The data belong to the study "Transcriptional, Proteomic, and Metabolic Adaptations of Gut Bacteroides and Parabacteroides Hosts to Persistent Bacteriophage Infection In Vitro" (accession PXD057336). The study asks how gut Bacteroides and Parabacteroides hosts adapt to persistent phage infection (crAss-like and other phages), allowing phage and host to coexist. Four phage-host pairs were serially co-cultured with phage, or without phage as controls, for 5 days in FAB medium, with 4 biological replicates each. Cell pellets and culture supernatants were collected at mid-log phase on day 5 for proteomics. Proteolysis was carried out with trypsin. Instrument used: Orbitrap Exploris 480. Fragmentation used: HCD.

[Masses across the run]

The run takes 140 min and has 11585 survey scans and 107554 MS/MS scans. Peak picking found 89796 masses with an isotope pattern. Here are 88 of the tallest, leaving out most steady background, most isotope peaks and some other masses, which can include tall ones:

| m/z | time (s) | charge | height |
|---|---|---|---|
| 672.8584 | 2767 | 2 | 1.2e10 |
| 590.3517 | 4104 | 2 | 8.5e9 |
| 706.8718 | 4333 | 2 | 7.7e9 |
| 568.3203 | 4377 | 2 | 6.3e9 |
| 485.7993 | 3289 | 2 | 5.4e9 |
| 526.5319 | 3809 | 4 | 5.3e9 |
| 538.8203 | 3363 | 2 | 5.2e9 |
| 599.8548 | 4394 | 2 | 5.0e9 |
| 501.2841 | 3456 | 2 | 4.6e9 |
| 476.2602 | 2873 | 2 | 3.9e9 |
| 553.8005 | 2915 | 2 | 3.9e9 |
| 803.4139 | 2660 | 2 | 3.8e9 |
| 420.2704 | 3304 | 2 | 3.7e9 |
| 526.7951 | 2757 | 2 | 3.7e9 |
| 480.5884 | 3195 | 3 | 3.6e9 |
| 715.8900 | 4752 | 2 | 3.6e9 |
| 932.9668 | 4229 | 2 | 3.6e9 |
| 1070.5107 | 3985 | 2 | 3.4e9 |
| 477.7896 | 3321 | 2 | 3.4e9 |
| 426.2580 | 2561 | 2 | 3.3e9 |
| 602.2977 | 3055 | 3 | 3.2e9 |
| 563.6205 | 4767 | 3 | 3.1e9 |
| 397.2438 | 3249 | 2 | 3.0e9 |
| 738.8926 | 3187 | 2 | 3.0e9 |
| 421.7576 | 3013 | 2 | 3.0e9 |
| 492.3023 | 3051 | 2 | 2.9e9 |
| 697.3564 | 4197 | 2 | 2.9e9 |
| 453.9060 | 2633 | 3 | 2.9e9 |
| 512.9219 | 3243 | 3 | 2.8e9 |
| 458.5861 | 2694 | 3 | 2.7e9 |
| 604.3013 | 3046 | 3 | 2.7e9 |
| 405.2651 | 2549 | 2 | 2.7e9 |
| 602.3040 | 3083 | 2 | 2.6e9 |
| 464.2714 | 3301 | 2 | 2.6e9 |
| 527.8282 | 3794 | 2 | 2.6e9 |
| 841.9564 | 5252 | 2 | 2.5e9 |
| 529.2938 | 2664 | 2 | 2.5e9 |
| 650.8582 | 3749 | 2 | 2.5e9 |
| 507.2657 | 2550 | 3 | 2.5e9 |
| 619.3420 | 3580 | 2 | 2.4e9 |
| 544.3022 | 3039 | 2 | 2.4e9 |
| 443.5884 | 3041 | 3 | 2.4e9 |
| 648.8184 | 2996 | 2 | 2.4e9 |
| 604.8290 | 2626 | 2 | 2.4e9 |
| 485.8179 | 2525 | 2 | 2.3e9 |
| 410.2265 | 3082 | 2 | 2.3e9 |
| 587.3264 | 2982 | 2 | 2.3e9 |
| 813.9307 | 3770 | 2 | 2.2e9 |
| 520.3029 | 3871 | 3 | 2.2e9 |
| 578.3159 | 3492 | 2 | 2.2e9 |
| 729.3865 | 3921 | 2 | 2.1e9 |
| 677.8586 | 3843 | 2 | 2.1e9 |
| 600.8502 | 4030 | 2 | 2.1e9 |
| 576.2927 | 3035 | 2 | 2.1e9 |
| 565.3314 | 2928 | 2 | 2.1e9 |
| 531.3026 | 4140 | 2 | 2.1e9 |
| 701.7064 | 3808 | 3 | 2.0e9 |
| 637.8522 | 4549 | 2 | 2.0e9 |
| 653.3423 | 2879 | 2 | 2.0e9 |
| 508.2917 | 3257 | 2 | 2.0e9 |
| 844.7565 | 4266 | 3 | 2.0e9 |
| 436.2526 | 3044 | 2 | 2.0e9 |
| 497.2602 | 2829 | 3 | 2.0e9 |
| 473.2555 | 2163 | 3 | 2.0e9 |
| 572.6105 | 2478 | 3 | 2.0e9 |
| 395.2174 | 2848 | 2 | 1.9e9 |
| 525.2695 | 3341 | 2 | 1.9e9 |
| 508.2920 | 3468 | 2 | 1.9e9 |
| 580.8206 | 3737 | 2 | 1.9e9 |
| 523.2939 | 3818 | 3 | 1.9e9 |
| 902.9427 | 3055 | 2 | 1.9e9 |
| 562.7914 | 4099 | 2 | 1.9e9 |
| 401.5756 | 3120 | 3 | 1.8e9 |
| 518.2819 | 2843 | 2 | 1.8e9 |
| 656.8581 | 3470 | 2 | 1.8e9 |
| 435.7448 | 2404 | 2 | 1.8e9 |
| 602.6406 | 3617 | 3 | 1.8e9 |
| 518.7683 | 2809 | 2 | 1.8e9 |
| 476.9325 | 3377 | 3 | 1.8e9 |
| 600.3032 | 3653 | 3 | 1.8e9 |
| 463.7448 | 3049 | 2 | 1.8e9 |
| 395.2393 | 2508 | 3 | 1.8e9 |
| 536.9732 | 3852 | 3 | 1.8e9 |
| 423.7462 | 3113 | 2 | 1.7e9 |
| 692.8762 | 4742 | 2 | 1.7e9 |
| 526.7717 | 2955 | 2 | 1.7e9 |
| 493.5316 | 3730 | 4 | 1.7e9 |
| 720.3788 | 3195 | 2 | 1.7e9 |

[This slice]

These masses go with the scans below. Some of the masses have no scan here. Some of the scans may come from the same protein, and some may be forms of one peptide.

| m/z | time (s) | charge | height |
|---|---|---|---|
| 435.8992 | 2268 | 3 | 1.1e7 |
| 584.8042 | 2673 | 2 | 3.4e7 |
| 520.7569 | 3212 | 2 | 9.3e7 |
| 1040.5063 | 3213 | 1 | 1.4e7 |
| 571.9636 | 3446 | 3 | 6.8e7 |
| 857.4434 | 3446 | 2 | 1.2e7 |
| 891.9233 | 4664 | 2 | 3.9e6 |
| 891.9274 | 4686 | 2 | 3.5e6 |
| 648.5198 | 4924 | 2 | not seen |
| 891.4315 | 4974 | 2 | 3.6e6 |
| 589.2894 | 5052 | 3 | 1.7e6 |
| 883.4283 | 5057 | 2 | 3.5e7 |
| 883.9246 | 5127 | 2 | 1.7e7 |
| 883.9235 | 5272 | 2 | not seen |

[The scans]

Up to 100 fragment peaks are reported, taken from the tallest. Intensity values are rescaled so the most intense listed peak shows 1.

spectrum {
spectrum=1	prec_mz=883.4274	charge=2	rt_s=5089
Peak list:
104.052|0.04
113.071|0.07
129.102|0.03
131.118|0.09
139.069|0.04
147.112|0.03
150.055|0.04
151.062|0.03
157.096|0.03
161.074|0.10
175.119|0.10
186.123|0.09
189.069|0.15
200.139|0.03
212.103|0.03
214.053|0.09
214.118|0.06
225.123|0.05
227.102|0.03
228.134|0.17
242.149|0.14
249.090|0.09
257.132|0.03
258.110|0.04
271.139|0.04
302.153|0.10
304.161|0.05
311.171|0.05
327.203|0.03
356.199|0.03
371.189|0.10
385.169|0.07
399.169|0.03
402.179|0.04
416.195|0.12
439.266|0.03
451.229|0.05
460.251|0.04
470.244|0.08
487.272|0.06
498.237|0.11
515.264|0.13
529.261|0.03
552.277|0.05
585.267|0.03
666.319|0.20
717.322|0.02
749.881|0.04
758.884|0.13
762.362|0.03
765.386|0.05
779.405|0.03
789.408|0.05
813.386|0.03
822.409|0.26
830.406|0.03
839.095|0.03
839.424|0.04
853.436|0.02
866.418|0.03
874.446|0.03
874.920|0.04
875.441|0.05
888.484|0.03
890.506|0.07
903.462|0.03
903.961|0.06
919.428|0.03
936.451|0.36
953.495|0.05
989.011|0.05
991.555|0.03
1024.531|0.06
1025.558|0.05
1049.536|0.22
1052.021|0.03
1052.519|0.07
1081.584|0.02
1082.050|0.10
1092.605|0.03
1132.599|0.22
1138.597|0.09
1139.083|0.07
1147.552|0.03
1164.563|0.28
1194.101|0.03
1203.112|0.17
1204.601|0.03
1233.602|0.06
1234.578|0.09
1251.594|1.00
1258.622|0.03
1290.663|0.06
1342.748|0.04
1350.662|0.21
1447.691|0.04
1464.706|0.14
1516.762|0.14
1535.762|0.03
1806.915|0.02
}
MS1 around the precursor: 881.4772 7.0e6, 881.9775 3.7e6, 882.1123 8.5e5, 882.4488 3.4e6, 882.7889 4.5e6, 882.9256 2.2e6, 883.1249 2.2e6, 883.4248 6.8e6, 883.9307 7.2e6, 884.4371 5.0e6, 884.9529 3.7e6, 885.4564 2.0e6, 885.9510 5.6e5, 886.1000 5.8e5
Putative IDs:
* GMLNVSDLNGVNTFER: 0.99
From: dihydrouracil dehydrogenase (NAD(+)) (DW712_22425, A0A3E4I5F2, Bacteroides intestinalis)
Fragment annotation: 175.12 y1, 304.16 y2, 451.23 y3, 552.28 y4, 666.32 y5, 765.39 y6, 822.41 y7, 936.45 y8, 1049.54 y9, 1164.56 y10, 1251.59 y11, 1350.66 y12, 1464.71 y13, 189.07 b2, 302.15 b3, 416.20 b4, 515.26 b5, 717.32 b7, 830.41 b8, 919.43 y8-NH3, 1234.58 y11-NH3, 1447.69 y13-NH3, 399.17 b4-NH3, 498.24 b5-NH3, 585.27 b6-NH3, 813.39 b8-NH3, 161.07 a2, 487.27 a5, 874.92 p-NH3²⁺, 129.10 internal-GV-CO, 157.10 internal-GV, 186.12 internal-NV-CO, 200.14 internal-LN-CO, 214.12 internal-NV, 228.13 internal-LN, 271.14 internal-NGV, 327.20 internal-LNV, 104.05 Imm-M
Probably mixed in: TM(ox)PEGTPFVTLDGVER, charge 2, m/z 882.93; its peaks: 249.09 b2, 460.25 y4, 789.41 y7, 1132.60 y10, 1290.66 y12, 1516.76 y14

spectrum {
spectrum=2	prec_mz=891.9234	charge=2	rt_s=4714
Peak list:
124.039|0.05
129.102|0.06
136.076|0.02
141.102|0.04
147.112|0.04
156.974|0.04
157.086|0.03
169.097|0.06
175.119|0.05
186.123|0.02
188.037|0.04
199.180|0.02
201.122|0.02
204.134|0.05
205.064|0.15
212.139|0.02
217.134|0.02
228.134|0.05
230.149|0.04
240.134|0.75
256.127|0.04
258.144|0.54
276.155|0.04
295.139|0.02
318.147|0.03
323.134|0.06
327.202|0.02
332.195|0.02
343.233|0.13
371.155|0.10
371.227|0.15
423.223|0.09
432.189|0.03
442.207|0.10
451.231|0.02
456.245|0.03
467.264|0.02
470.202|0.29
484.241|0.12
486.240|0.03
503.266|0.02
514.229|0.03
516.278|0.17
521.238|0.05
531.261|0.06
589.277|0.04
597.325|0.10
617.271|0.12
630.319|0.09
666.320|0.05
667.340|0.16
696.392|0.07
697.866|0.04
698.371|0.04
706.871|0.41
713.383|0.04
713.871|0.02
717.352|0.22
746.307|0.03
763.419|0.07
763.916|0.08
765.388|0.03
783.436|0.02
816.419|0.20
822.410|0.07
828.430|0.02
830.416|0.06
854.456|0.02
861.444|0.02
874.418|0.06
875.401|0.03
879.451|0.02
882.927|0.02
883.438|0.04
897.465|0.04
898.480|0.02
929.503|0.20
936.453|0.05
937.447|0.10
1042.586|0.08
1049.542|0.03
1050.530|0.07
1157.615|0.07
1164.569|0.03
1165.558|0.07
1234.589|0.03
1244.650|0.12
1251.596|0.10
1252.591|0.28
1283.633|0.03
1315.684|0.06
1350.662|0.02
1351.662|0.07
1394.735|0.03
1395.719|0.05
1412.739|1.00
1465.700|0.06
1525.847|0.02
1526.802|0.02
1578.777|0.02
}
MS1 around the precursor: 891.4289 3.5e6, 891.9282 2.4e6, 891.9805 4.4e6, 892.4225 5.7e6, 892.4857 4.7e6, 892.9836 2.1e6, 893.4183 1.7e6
Relative to scan 1, the neutral mass is about 16.99 Da heavier. Shared peaks include that scan's y1, y3, y5, y6 and y7.
Putative IDs:
* GM(ox)LNVSDLN(deam)GVNTFER: 0.80
From: dihydrouracil dehydrogenase (NAD(+)) (DW712_22425, A0A3E4I5F2, Bacteroides intestinalis), if the peptide is right
Fragment annotation: 175.12 y1, 451.23 y3, 666.32 y5, 765.39 y6, 822.41 y7, 937.45 y8, 1050.53 y9, 1165.56 y10, 1252.59 y11, 1351.66 y12, 1465.70 y13, 1578.78 y14, 205.06 b2, 318.15 b3, 432.19 b4, 531.26 b5, 1234.59 y11-H2O, 467.26 b5-CH4SO, 514.23 b5-NH3, 503.27 a5, 882.93 p-H2O²⁺

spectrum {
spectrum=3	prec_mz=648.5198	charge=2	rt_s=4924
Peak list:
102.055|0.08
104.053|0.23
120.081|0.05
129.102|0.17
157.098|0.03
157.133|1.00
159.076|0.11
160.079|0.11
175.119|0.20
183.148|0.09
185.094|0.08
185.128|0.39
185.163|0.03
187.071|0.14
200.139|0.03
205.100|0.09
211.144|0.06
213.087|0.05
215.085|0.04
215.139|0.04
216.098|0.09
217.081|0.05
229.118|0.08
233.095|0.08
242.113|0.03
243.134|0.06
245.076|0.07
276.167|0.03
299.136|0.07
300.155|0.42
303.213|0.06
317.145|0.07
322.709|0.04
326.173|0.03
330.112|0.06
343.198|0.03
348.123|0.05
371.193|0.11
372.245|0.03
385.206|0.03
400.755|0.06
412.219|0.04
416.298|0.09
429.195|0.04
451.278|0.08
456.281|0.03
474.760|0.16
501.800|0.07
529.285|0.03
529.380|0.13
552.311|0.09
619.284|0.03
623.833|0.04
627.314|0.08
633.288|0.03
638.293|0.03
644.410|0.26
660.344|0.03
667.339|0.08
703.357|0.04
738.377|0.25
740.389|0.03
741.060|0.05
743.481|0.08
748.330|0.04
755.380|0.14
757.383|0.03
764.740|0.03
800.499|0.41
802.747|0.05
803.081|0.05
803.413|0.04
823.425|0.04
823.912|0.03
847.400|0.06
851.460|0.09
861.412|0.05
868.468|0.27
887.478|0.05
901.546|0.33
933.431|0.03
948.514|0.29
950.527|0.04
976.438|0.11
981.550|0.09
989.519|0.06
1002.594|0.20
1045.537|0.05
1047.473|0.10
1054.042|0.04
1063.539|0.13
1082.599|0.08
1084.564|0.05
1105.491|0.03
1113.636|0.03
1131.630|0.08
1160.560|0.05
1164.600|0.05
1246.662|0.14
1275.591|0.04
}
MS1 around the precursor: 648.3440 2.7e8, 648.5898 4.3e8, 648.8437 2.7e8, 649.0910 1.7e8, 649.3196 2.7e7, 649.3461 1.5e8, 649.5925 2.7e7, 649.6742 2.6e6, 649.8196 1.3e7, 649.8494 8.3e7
Putative IDs: no confident match
Part of the spectrum fits: ALDALEGFKGDNIDETTGVDIIKR, charge 4, m/z 648.34; its peaks: 175.12 y1, 185.13 b2, 300.16 b3, 303.21 y2, 371.19 b4, 416.30 y3, 529.38 y4, 644.41 y5, 743.48 y6, 800.50 y7, 901.55 y8, 1002.59 y9, 1131.63 y10, 1246.66 y11

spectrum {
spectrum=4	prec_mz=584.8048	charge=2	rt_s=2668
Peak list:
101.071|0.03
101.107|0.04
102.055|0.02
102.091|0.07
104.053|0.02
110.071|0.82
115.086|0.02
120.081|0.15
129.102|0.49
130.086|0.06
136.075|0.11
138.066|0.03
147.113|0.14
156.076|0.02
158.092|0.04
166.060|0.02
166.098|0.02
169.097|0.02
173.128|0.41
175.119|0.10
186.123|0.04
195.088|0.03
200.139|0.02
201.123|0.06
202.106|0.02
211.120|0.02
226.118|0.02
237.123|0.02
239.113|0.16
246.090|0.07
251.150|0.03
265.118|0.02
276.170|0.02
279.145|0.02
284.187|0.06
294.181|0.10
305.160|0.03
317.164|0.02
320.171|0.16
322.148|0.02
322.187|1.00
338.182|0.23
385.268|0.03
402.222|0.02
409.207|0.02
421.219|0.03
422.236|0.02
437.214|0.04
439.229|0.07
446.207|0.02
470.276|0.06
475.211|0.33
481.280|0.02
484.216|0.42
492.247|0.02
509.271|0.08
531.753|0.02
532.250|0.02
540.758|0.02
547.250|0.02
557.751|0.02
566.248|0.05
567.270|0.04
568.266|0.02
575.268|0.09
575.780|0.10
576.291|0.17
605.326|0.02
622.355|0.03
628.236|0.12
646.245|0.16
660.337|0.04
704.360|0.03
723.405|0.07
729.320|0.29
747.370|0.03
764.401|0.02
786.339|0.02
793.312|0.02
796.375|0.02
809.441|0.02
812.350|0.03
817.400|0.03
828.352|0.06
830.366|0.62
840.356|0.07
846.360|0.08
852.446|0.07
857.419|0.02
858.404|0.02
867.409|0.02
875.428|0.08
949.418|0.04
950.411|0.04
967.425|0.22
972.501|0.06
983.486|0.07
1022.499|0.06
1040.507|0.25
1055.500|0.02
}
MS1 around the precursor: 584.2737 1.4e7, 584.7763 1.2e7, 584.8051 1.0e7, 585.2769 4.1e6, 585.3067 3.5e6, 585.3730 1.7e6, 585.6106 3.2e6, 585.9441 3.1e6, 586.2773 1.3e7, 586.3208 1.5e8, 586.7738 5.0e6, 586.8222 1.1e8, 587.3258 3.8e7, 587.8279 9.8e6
Putative IDs:
* KGMETISQFK: 0.99
From: dihydrouracil dehydrogenase (NAD(+)) (DW712_22425, A0A3E4I5F2, Bacteroides intestinalis)
Fragment annotation: 147.11 y1, 294.18 y2, 422.24 y3, 509.27 y4, 622.36 y5, 723.41 y6, 852.45 y7, 983.49 y8, 492.25 y8²⁺, 1040.51 y9, 186.12 b2, 317.16 b3, 446.21 b4, 547.25 b5, 660.34 b6, 747.37 b7, 875.43 b8, 1022.50 b9, 129.10 y1-H2O, 130.09 y1-NH3, 276.17 y2-H2O, 605.33 y5-NH3, 169.10 b2-NH3, 857.42 b8-H2O, 858.40 b8-NH3, 101.11 a1, 576.29 p-NH3²⁺, 101.07 Imm-Q, 102.06 Imm-E, 104.05 Imm-M, 120.08 Imm-F
Probably mixed in: SIHTYEDFR, charge 2, m/z 584.27; its peaks: 175.12 y1, 201.12 b2, 322.19 y2, 338.18 b3, 437.21 y3, 439.23 b4, 729.32 y5, 830.37 y6, 846.36 b7, 967.43 y7

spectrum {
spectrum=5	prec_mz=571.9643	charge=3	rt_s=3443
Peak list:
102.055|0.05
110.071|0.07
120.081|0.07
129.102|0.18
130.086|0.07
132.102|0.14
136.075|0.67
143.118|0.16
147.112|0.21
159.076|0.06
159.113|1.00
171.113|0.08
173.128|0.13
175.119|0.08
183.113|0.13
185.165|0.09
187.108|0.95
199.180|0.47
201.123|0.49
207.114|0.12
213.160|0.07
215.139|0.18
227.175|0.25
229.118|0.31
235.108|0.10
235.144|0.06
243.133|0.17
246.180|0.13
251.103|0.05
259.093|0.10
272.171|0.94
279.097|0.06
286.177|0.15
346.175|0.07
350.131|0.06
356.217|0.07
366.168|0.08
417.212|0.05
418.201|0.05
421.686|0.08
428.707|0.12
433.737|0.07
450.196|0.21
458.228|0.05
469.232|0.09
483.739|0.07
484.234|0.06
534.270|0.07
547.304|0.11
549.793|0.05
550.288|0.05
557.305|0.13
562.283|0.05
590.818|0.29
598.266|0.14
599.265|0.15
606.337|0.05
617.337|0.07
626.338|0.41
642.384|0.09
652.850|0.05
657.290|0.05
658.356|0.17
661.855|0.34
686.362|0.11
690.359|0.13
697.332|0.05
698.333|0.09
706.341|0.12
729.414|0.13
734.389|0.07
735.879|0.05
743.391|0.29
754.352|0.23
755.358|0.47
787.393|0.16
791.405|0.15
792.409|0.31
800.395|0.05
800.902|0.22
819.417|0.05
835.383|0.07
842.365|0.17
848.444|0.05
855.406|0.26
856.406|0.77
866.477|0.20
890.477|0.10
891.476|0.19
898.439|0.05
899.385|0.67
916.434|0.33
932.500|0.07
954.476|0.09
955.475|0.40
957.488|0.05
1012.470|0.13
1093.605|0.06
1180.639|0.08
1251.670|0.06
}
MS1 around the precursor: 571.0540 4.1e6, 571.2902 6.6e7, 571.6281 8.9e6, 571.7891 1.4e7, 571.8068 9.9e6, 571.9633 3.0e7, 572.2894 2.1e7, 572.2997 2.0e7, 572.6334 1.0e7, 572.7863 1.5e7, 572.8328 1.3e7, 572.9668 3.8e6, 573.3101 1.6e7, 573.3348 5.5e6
Putative IDs:
* LDYAASGGIHSPEGIVK: 0.99
From: dihydrouracil dehydrogenase (NAD(+)) (DW712_22425, A0A3E4I5F2, Bacteroides intestinalis)
Fragment annotation: 147.11 y1, 246.18 y2, 642.38 y6, 729.41 y7, 866.48 y8, 433.74 y8²⁺, 1093.61 y11, 547.30 y11²⁺, 1180.64 y12, 590.82 y12²⁺, 1251.67 y13, 626.34 y13²⁺, 661.86 y14²⁺, 743.39 y15²⁺, 800.90 y16²⁺, 534.27 y16³⁺, 229.12 b2, 129.10 y1-H2O, 130.09 y1-NH3, 617.34 y13-H2O²⁺, 652.85 y14-H2O²⁺, 734.39 y15-H2O²⁺, 484.23 b10-H2O²⁺, 201.12 a2, 102.06 Imm-E, 110.07 Imm-H, 136.08 Imm-Y
Probably mixed in: SVVTGVEM(ox)FR, charge 2, m/z 570.79; its peaks: 175.12 y1, 187.11 b2, 286.18 b3, 598.27 y4, 697.33 y5, 754.35 y6, 855.41 y7, 954.48 y8

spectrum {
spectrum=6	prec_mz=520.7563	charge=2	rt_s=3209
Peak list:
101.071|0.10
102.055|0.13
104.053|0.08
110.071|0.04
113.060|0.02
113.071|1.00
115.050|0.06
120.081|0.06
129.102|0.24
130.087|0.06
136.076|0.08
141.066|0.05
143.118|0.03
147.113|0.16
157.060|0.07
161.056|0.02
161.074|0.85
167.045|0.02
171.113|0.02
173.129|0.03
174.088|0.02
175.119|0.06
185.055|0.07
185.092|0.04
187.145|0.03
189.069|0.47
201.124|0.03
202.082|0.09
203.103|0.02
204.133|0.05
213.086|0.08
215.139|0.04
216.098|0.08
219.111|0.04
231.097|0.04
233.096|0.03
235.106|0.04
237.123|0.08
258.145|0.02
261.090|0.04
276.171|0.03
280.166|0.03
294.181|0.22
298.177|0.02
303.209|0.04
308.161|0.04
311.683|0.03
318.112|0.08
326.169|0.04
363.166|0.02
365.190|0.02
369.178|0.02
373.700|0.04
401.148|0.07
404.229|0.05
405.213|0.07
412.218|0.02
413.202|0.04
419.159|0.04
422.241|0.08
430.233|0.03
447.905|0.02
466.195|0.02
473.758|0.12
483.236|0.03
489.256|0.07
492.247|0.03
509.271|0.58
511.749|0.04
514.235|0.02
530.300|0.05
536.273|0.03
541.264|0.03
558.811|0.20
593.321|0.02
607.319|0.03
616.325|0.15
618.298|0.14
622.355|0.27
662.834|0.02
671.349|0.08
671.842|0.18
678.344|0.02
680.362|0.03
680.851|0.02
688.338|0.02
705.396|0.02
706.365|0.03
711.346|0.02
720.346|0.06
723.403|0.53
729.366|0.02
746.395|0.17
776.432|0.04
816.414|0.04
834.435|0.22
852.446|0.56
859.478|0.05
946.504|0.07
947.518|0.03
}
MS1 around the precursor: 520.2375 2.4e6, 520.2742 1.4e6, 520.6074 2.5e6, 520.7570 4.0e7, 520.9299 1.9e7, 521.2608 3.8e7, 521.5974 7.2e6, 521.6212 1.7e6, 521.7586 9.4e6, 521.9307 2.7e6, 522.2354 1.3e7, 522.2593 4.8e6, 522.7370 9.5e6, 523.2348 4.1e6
Relative to scan 4, this peptide measures about 128.10 Da lighter. Shared peaks include scan 4's y1, y2, y3, y4, y5, y6, y7 and y8²⁺. Moved by the same mass: scan 4's b3 to 189.07 (b2 here), b4 to 318.11 (b3 here), b5 to 419.16 (b4 here).
Putative IDs:
* GMETISQFK: 0.99
From: dihydrouracil dehydrogenase (NAD(+)) (DW712_22425, A0A3E4I5F2, Bacteroides intestinalis)
Fragment annotation: 147.11 y1, 294.18 y2, 422.24 y3, 509.27 y4, 622.36 y5, 311.68 y5²⁺, 723.40 y6, 852.45 y7, 492.25 y8²⁺, 189.07 b2, 318.11 b3, 419.16 b4, 129.10 y1-H2O, 130.09 y1-NH3, 276.17 y2-H2O, 404.23 y3-H2O, 405.21 y3-NH3, 705.40 y6-H2O, 834.44 y7-H2O, 401.15 b4-H2O, 514.24 b5-H2O, 161.07 a2, 511.75 p-H2O²⁺, 173.13 internal-IS-CO, 187.15 internal-TI-CO, 201.12 internal-IS, 203.10 internal-ET-CO, 213.09 internal-ET-H2O, 215.14 internal-TI, 216.10 internal-SQ, 231.10 internal-ET, 233.10 internal-ME-CO, 261.09 internal-ME, 363.17 internal-SQF, 101.07 Imm-Q, 102.06 Imm-E, 104.05 Imm-M, 120.08 Imm-F

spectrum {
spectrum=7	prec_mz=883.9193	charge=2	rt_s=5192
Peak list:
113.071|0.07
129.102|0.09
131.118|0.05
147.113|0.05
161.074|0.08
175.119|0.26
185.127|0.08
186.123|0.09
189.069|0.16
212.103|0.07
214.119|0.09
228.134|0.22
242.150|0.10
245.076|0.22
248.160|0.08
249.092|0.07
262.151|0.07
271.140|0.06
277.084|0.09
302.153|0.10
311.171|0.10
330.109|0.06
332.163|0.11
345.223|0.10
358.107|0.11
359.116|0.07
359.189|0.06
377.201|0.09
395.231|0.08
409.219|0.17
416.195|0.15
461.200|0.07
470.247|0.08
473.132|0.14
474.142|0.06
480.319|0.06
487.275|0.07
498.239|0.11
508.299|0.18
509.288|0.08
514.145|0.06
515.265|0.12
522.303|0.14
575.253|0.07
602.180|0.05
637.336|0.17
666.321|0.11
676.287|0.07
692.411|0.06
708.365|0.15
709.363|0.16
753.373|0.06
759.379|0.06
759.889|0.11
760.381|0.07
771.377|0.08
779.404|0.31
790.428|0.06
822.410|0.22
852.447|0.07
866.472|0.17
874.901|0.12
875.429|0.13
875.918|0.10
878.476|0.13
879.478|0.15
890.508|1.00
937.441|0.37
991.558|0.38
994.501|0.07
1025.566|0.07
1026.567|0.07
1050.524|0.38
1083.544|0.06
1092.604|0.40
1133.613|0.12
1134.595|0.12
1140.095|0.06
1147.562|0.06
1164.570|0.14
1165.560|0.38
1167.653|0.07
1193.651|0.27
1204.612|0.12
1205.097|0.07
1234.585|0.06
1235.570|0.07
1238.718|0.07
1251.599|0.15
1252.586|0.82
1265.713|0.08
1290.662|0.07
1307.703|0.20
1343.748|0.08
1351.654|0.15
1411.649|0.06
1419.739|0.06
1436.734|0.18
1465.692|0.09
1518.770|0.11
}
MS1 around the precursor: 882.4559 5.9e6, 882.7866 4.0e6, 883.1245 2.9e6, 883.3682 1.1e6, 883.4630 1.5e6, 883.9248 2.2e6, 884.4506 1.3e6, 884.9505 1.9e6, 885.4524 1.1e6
Compared with scan 1, the neutral mass is about 0.98 Da heavier. Shared peaks include that scan's b2, b3, b4, b5, y1, y5 and y7. Moved by the same mass: scan 1's y8 to 937.44, y9 to 1050.52, y10 to 1165.56, y11 to 1252.59, y12 to 1351.65.
Putative IDs:
* GMLNVSDLN(deam)GVNTFER: 0.99
From: dihydrouracil dehydrogenase (NAD(+)) (DW712_22425, A0A3E4I5F2, Bacteroides intestinalis)
Fragment annotation: 175.12 y1, 666.32 y5, 822.41 y7, 937.44 y8, 1050.52 y9, 1165.56 y10, 1252.59 y11, 1351.65 y12, 1465.69 y13, 189.07 b2, 302.15 b3, 416.20 b4, 515.27 b5, 1234.59 y11-H2O, 1235.57 y11-NH3, 498.24 b5-NH3, 161.07 a2, 271.14 internal-GVN

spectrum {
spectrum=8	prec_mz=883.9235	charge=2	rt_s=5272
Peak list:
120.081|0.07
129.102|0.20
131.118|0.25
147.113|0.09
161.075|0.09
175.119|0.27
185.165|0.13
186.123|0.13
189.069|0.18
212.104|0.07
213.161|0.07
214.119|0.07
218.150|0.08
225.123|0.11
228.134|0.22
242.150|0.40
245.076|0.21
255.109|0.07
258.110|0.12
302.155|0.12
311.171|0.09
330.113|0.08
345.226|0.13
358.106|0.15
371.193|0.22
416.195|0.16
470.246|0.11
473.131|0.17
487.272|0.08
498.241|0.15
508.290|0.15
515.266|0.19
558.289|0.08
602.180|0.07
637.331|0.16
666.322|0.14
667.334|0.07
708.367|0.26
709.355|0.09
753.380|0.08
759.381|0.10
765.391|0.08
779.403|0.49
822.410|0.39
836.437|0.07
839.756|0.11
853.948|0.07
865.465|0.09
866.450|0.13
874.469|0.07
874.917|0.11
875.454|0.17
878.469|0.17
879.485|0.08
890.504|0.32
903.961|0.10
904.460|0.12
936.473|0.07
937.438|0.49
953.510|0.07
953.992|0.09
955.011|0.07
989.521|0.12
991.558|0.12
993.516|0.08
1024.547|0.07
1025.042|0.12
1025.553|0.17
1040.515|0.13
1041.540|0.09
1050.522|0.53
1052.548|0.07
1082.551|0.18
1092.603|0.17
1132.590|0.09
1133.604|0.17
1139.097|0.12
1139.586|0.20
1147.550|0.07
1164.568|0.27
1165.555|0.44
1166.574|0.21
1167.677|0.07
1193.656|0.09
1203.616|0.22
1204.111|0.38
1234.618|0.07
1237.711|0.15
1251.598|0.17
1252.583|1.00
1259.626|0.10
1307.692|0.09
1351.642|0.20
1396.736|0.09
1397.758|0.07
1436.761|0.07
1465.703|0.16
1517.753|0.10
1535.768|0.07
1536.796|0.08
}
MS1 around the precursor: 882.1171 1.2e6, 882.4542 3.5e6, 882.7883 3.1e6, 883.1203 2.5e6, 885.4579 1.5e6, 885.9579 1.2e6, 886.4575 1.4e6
The same precursor as scan 7. The peaks in common include that scan's y5, y7, y8, y9, y10, y11, y12 and y13.
Putative IDs:
* GMLNVSDLN(deam)GVNTFER: 0.99
From: dihydrouracil dehydrogenase (NAD(+)) (DW712_22425, A0A3E4I5F2, Bacteroides intestinalis)
Fragment annotation: 175.12 y1, 666.32 y5, 765.39 y6, 822.41 y7, 937.44 y8, 1050.52 y9, 1165.56 y10, 1252.58 y11, 1351.64 y12, 1465.70 y13, 189.07 b2, 302.16 b3, 416.20 b4, 515.27 b5, 1147.55 y10-H2O, 498.24 b5-NH3, 161.08 a2, 487.27 a5, 874.92 p-H2O²⁺, 120.08 Imm-F

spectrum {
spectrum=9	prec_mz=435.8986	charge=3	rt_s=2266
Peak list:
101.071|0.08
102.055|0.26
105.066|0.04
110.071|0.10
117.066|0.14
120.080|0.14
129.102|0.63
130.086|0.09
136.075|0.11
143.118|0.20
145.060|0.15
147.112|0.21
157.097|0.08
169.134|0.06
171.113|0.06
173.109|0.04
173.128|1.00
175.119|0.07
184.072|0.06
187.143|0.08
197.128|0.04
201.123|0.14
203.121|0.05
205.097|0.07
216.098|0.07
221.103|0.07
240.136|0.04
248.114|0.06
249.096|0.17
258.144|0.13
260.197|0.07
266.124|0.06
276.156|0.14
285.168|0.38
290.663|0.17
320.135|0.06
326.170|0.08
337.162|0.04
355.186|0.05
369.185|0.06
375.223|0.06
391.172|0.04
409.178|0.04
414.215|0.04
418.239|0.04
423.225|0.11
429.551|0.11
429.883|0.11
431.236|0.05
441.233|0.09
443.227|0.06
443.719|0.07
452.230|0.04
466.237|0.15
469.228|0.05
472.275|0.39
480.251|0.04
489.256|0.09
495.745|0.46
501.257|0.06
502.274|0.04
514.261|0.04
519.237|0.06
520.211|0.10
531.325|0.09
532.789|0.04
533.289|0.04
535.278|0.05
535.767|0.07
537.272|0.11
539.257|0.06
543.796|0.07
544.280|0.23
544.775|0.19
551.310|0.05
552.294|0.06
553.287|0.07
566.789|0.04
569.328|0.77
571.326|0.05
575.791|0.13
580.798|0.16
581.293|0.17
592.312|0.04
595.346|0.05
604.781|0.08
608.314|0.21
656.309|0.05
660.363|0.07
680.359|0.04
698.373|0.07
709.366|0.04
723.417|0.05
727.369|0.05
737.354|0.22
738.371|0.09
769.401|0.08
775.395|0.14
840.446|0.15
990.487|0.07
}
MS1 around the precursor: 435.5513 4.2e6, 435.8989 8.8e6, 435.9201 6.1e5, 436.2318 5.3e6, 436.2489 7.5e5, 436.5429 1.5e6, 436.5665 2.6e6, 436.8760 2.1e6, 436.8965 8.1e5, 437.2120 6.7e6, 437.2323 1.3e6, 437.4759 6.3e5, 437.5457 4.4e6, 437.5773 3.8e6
Putative IDs:
* SITLGPGYDLNR: 0.25
From: DUF2971 domain-containing protein (DWZ95_23055, A0A415MUY3, Bacteroides intestinalis), if the peptide is right
Fragment annotation: 175.12 y1, 737.35 y6, 369.19 y6²⁺, 553.29 y10²⁺, 201.12 b2, 472.28 b5, 569.33 b6, 544.28 y10-H2O²⁺, 544.78 y10-NH3²⁺, 173.13 a2, 136.08 Imm-Y

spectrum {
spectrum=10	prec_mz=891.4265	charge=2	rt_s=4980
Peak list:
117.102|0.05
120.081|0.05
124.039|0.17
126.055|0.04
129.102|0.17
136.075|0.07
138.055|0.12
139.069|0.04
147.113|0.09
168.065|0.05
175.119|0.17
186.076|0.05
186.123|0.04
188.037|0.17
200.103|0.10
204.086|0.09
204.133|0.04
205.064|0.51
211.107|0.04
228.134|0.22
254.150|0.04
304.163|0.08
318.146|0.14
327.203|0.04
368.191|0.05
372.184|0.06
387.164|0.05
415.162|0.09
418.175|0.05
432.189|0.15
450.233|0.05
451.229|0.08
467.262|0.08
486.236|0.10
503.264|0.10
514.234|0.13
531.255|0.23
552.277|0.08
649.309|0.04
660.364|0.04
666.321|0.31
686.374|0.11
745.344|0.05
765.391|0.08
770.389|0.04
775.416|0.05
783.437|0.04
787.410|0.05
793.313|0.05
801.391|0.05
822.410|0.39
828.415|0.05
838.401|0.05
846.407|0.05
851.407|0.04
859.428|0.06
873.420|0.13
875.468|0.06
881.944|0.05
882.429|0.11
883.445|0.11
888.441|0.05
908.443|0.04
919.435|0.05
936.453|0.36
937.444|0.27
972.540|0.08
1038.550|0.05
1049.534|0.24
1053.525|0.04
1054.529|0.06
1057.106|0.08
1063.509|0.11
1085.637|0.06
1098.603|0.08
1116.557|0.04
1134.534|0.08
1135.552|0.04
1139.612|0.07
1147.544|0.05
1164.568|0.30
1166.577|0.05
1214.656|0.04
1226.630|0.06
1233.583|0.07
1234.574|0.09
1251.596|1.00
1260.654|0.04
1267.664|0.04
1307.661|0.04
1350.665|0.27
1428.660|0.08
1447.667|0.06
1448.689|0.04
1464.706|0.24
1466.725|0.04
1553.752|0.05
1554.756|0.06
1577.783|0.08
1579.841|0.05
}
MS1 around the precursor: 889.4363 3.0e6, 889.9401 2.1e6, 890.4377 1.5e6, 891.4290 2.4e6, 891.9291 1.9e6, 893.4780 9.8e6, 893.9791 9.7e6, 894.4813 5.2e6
Compared with scan 1, this peptide measures about 16.00 Da heavier. Shared peaks include that scan's y6, y7, y8, y9, y10, y11, y12 and y13. Moved by the same mass: scan 1's b2 to 205.06, b3 to 318.15, b4 to 432.19, b5 to 531.26, b8 to 846.41.
Putative IDs:
* GM(ox)LNVSDLNGVNTFER: 0.99
From: dihydrouracil dehydrogenase (NAD(+)) (DW712_22425, A0A3E4I5F2, Bacteroides intestinalis)
Fragment annotation: 175.12 y1, 304.16 y2, 451.23 y3, 552.28 y4, 666.32 y5, 765.39 y6, 822.41 y7, 936.45 y8, 1049.53 y9, 1164.57 y10, 1251.60 y11, 1350.67 y12, 1464.71 y13, 1577.78 y14, 205.06 b2, 318.15 b3, 432.19 b4, 531.26 b5, 846.41 b8, 919.44 y8-NH3, 1147.54 y10-NH3, 1233.58 y11-H2O, 1234.57 y11-NH3, 1447.67 y13-NH3, 254.15 b3-CH4SO, 368.19 b4-CH4SO, 415.16 b4-NH3, 467.26 b5-CH4SO, 514.23 b5-NH3, 1166.58 b12-CH4SO, 503.26 a5, 859.43 p-CH4SO²⁺, 882.43 p-H2O²⁺, 228.13 internal-LN, 327.20 internal-LNV, 120.08 Imm-F

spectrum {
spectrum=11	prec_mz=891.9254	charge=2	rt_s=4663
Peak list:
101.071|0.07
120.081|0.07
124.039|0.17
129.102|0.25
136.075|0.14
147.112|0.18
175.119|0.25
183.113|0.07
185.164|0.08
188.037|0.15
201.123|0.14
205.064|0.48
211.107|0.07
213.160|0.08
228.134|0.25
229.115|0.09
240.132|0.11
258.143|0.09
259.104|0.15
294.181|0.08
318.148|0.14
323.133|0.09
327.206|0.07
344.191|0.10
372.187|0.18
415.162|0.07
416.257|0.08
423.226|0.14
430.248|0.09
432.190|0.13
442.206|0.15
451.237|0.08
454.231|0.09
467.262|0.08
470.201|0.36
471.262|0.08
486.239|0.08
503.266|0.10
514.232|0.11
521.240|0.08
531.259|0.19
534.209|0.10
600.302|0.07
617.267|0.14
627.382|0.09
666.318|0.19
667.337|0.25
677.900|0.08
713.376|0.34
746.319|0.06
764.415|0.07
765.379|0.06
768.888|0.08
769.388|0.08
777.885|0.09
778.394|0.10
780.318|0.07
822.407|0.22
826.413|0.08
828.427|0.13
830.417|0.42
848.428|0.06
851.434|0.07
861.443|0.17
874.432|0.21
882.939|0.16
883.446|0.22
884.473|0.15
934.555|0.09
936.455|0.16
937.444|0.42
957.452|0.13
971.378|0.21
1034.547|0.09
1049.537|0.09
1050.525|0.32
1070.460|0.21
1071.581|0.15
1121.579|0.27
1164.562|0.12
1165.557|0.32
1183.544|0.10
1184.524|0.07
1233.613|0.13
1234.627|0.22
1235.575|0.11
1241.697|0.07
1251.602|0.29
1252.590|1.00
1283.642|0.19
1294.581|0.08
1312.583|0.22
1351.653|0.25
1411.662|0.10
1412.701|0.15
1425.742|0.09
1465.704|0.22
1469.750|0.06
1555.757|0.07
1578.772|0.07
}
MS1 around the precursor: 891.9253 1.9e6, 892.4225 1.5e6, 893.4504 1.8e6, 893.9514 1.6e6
Compared with scan 10, the neutral mass is about 1.00 Da heavier. The peaks in common include scan 10's b3, b4, b5, y1, y3, y5, y6 and y7. Shifted by that mass: that scan's y8 to 937.44, y9 to 1050.53, y10 to 1165.56, y11 to 1252.59, y12 to 1351.65.
Putative IDs:
* GM(ox)LNVSDLN(deam)GVNTFER: 0.95
From: dihydrouracil dehydrogenase (NAD(+)) (DW712_22425, A0A3E4I5F2, Bacteroides intestinalis)
Fragment annotation: 175.12 y1, 451.24 y3, 666.32 y5, 765.38 y6, 822.41 y7, 937.44 y8, 1050.53 y9, 1165.56 y10, 1252.59 y11, 1351.65 y12, 1465.70 y13, 1578.77 y14, 205.06 b2, 318.15 b3, 432.19 b4, 531.26 b5, 1235.58 y11-NH3, 415.16 b4-NH3, 467.26 b5-CH4SO, 514.23 b5-NH3, 503.27 a5, 372.19 internal-GVNT, 120.08 Imm-F

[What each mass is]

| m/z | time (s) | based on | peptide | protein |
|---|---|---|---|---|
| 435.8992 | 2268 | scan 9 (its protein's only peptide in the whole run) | SITLGPGYDLNR (only a guess) | DUF2971 domain-containing protein (A0A415MUY3), if the peptide is right (rests on one peptide) |
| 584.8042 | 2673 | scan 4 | KGMETISQFK | dihydrouracil dehydrogenase (NAD(+)) (A0A3E4I5F2) |
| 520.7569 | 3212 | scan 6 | GMETISQFK | dihydrouracil dehydrogenase (NAD(+)) (A0A3E4I5F2) |
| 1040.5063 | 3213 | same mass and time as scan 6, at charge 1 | GMETISQFK | dihydrouracil dehydrogenase (NAD(+)) (A0A3E4I5F2) |
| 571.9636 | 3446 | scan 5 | LDYAASGGIHSPEGIVK | dihydrouracil dehydrogenase (NAD(+)) (A0A3E4I5F2) |
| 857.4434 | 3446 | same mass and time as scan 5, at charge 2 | LDYAASGGIHSPEGIVK | dihydrouracil dehydrogenase (NAD(+)) (A0A3E4I5F2) |
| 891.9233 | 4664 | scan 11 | GM(ox)LNVSDLN(deam)GVNTFER | dihydrouracil dehydrogenase (NAD(+)) (A0A3E4I5F2) |
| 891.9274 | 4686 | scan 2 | GM(ox)LNVSDLN(deam)GVNTFER (uncertain) | dihydrouracil dehydrogenase (NAD(+)) (A0A3E4I5F2), if the peptide is right |
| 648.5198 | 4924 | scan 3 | not assigned | - |
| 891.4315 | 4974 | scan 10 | GM(ox)LNVSDLNGVNTFER | dihydrouracil dehydrogenase (NAD(+)) (A0A3E4I5F2) |
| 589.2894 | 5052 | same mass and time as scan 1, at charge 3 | GMLNVSDLNGVNTFER | dihydrouracil dehydrogenase (NAD(+)) (A0A3E4I5F2) |
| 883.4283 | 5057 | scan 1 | GMLNVSDLNGVNTFER | dihydrouracil dehydrogenase (NAD(+)) (A0A3E4I5F2) |
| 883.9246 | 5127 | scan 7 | GMLNVSDLN(deam)GVNTFER | dihydrouracil dehydrogenase (NAD(+)) (A0A3E4I5F2) |
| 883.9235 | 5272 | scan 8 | GMLNVSDLN(deam)GVNTFER | dihydrouracil dehydrogenase (NAD(+)) (A0A3E4I5F2) |

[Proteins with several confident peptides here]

- Scans 1, 4, 5, 6, 7, 8, 10 and 11: 4 peptides of dihydrouracil dehydrogenase (NAD(+)) (DW712_22425, A0A3E4I5F2, Bacteroides intestinalis). These scans cover residues 236-252 and 289-314 of its 325 residues. Scan 2 may belong here too.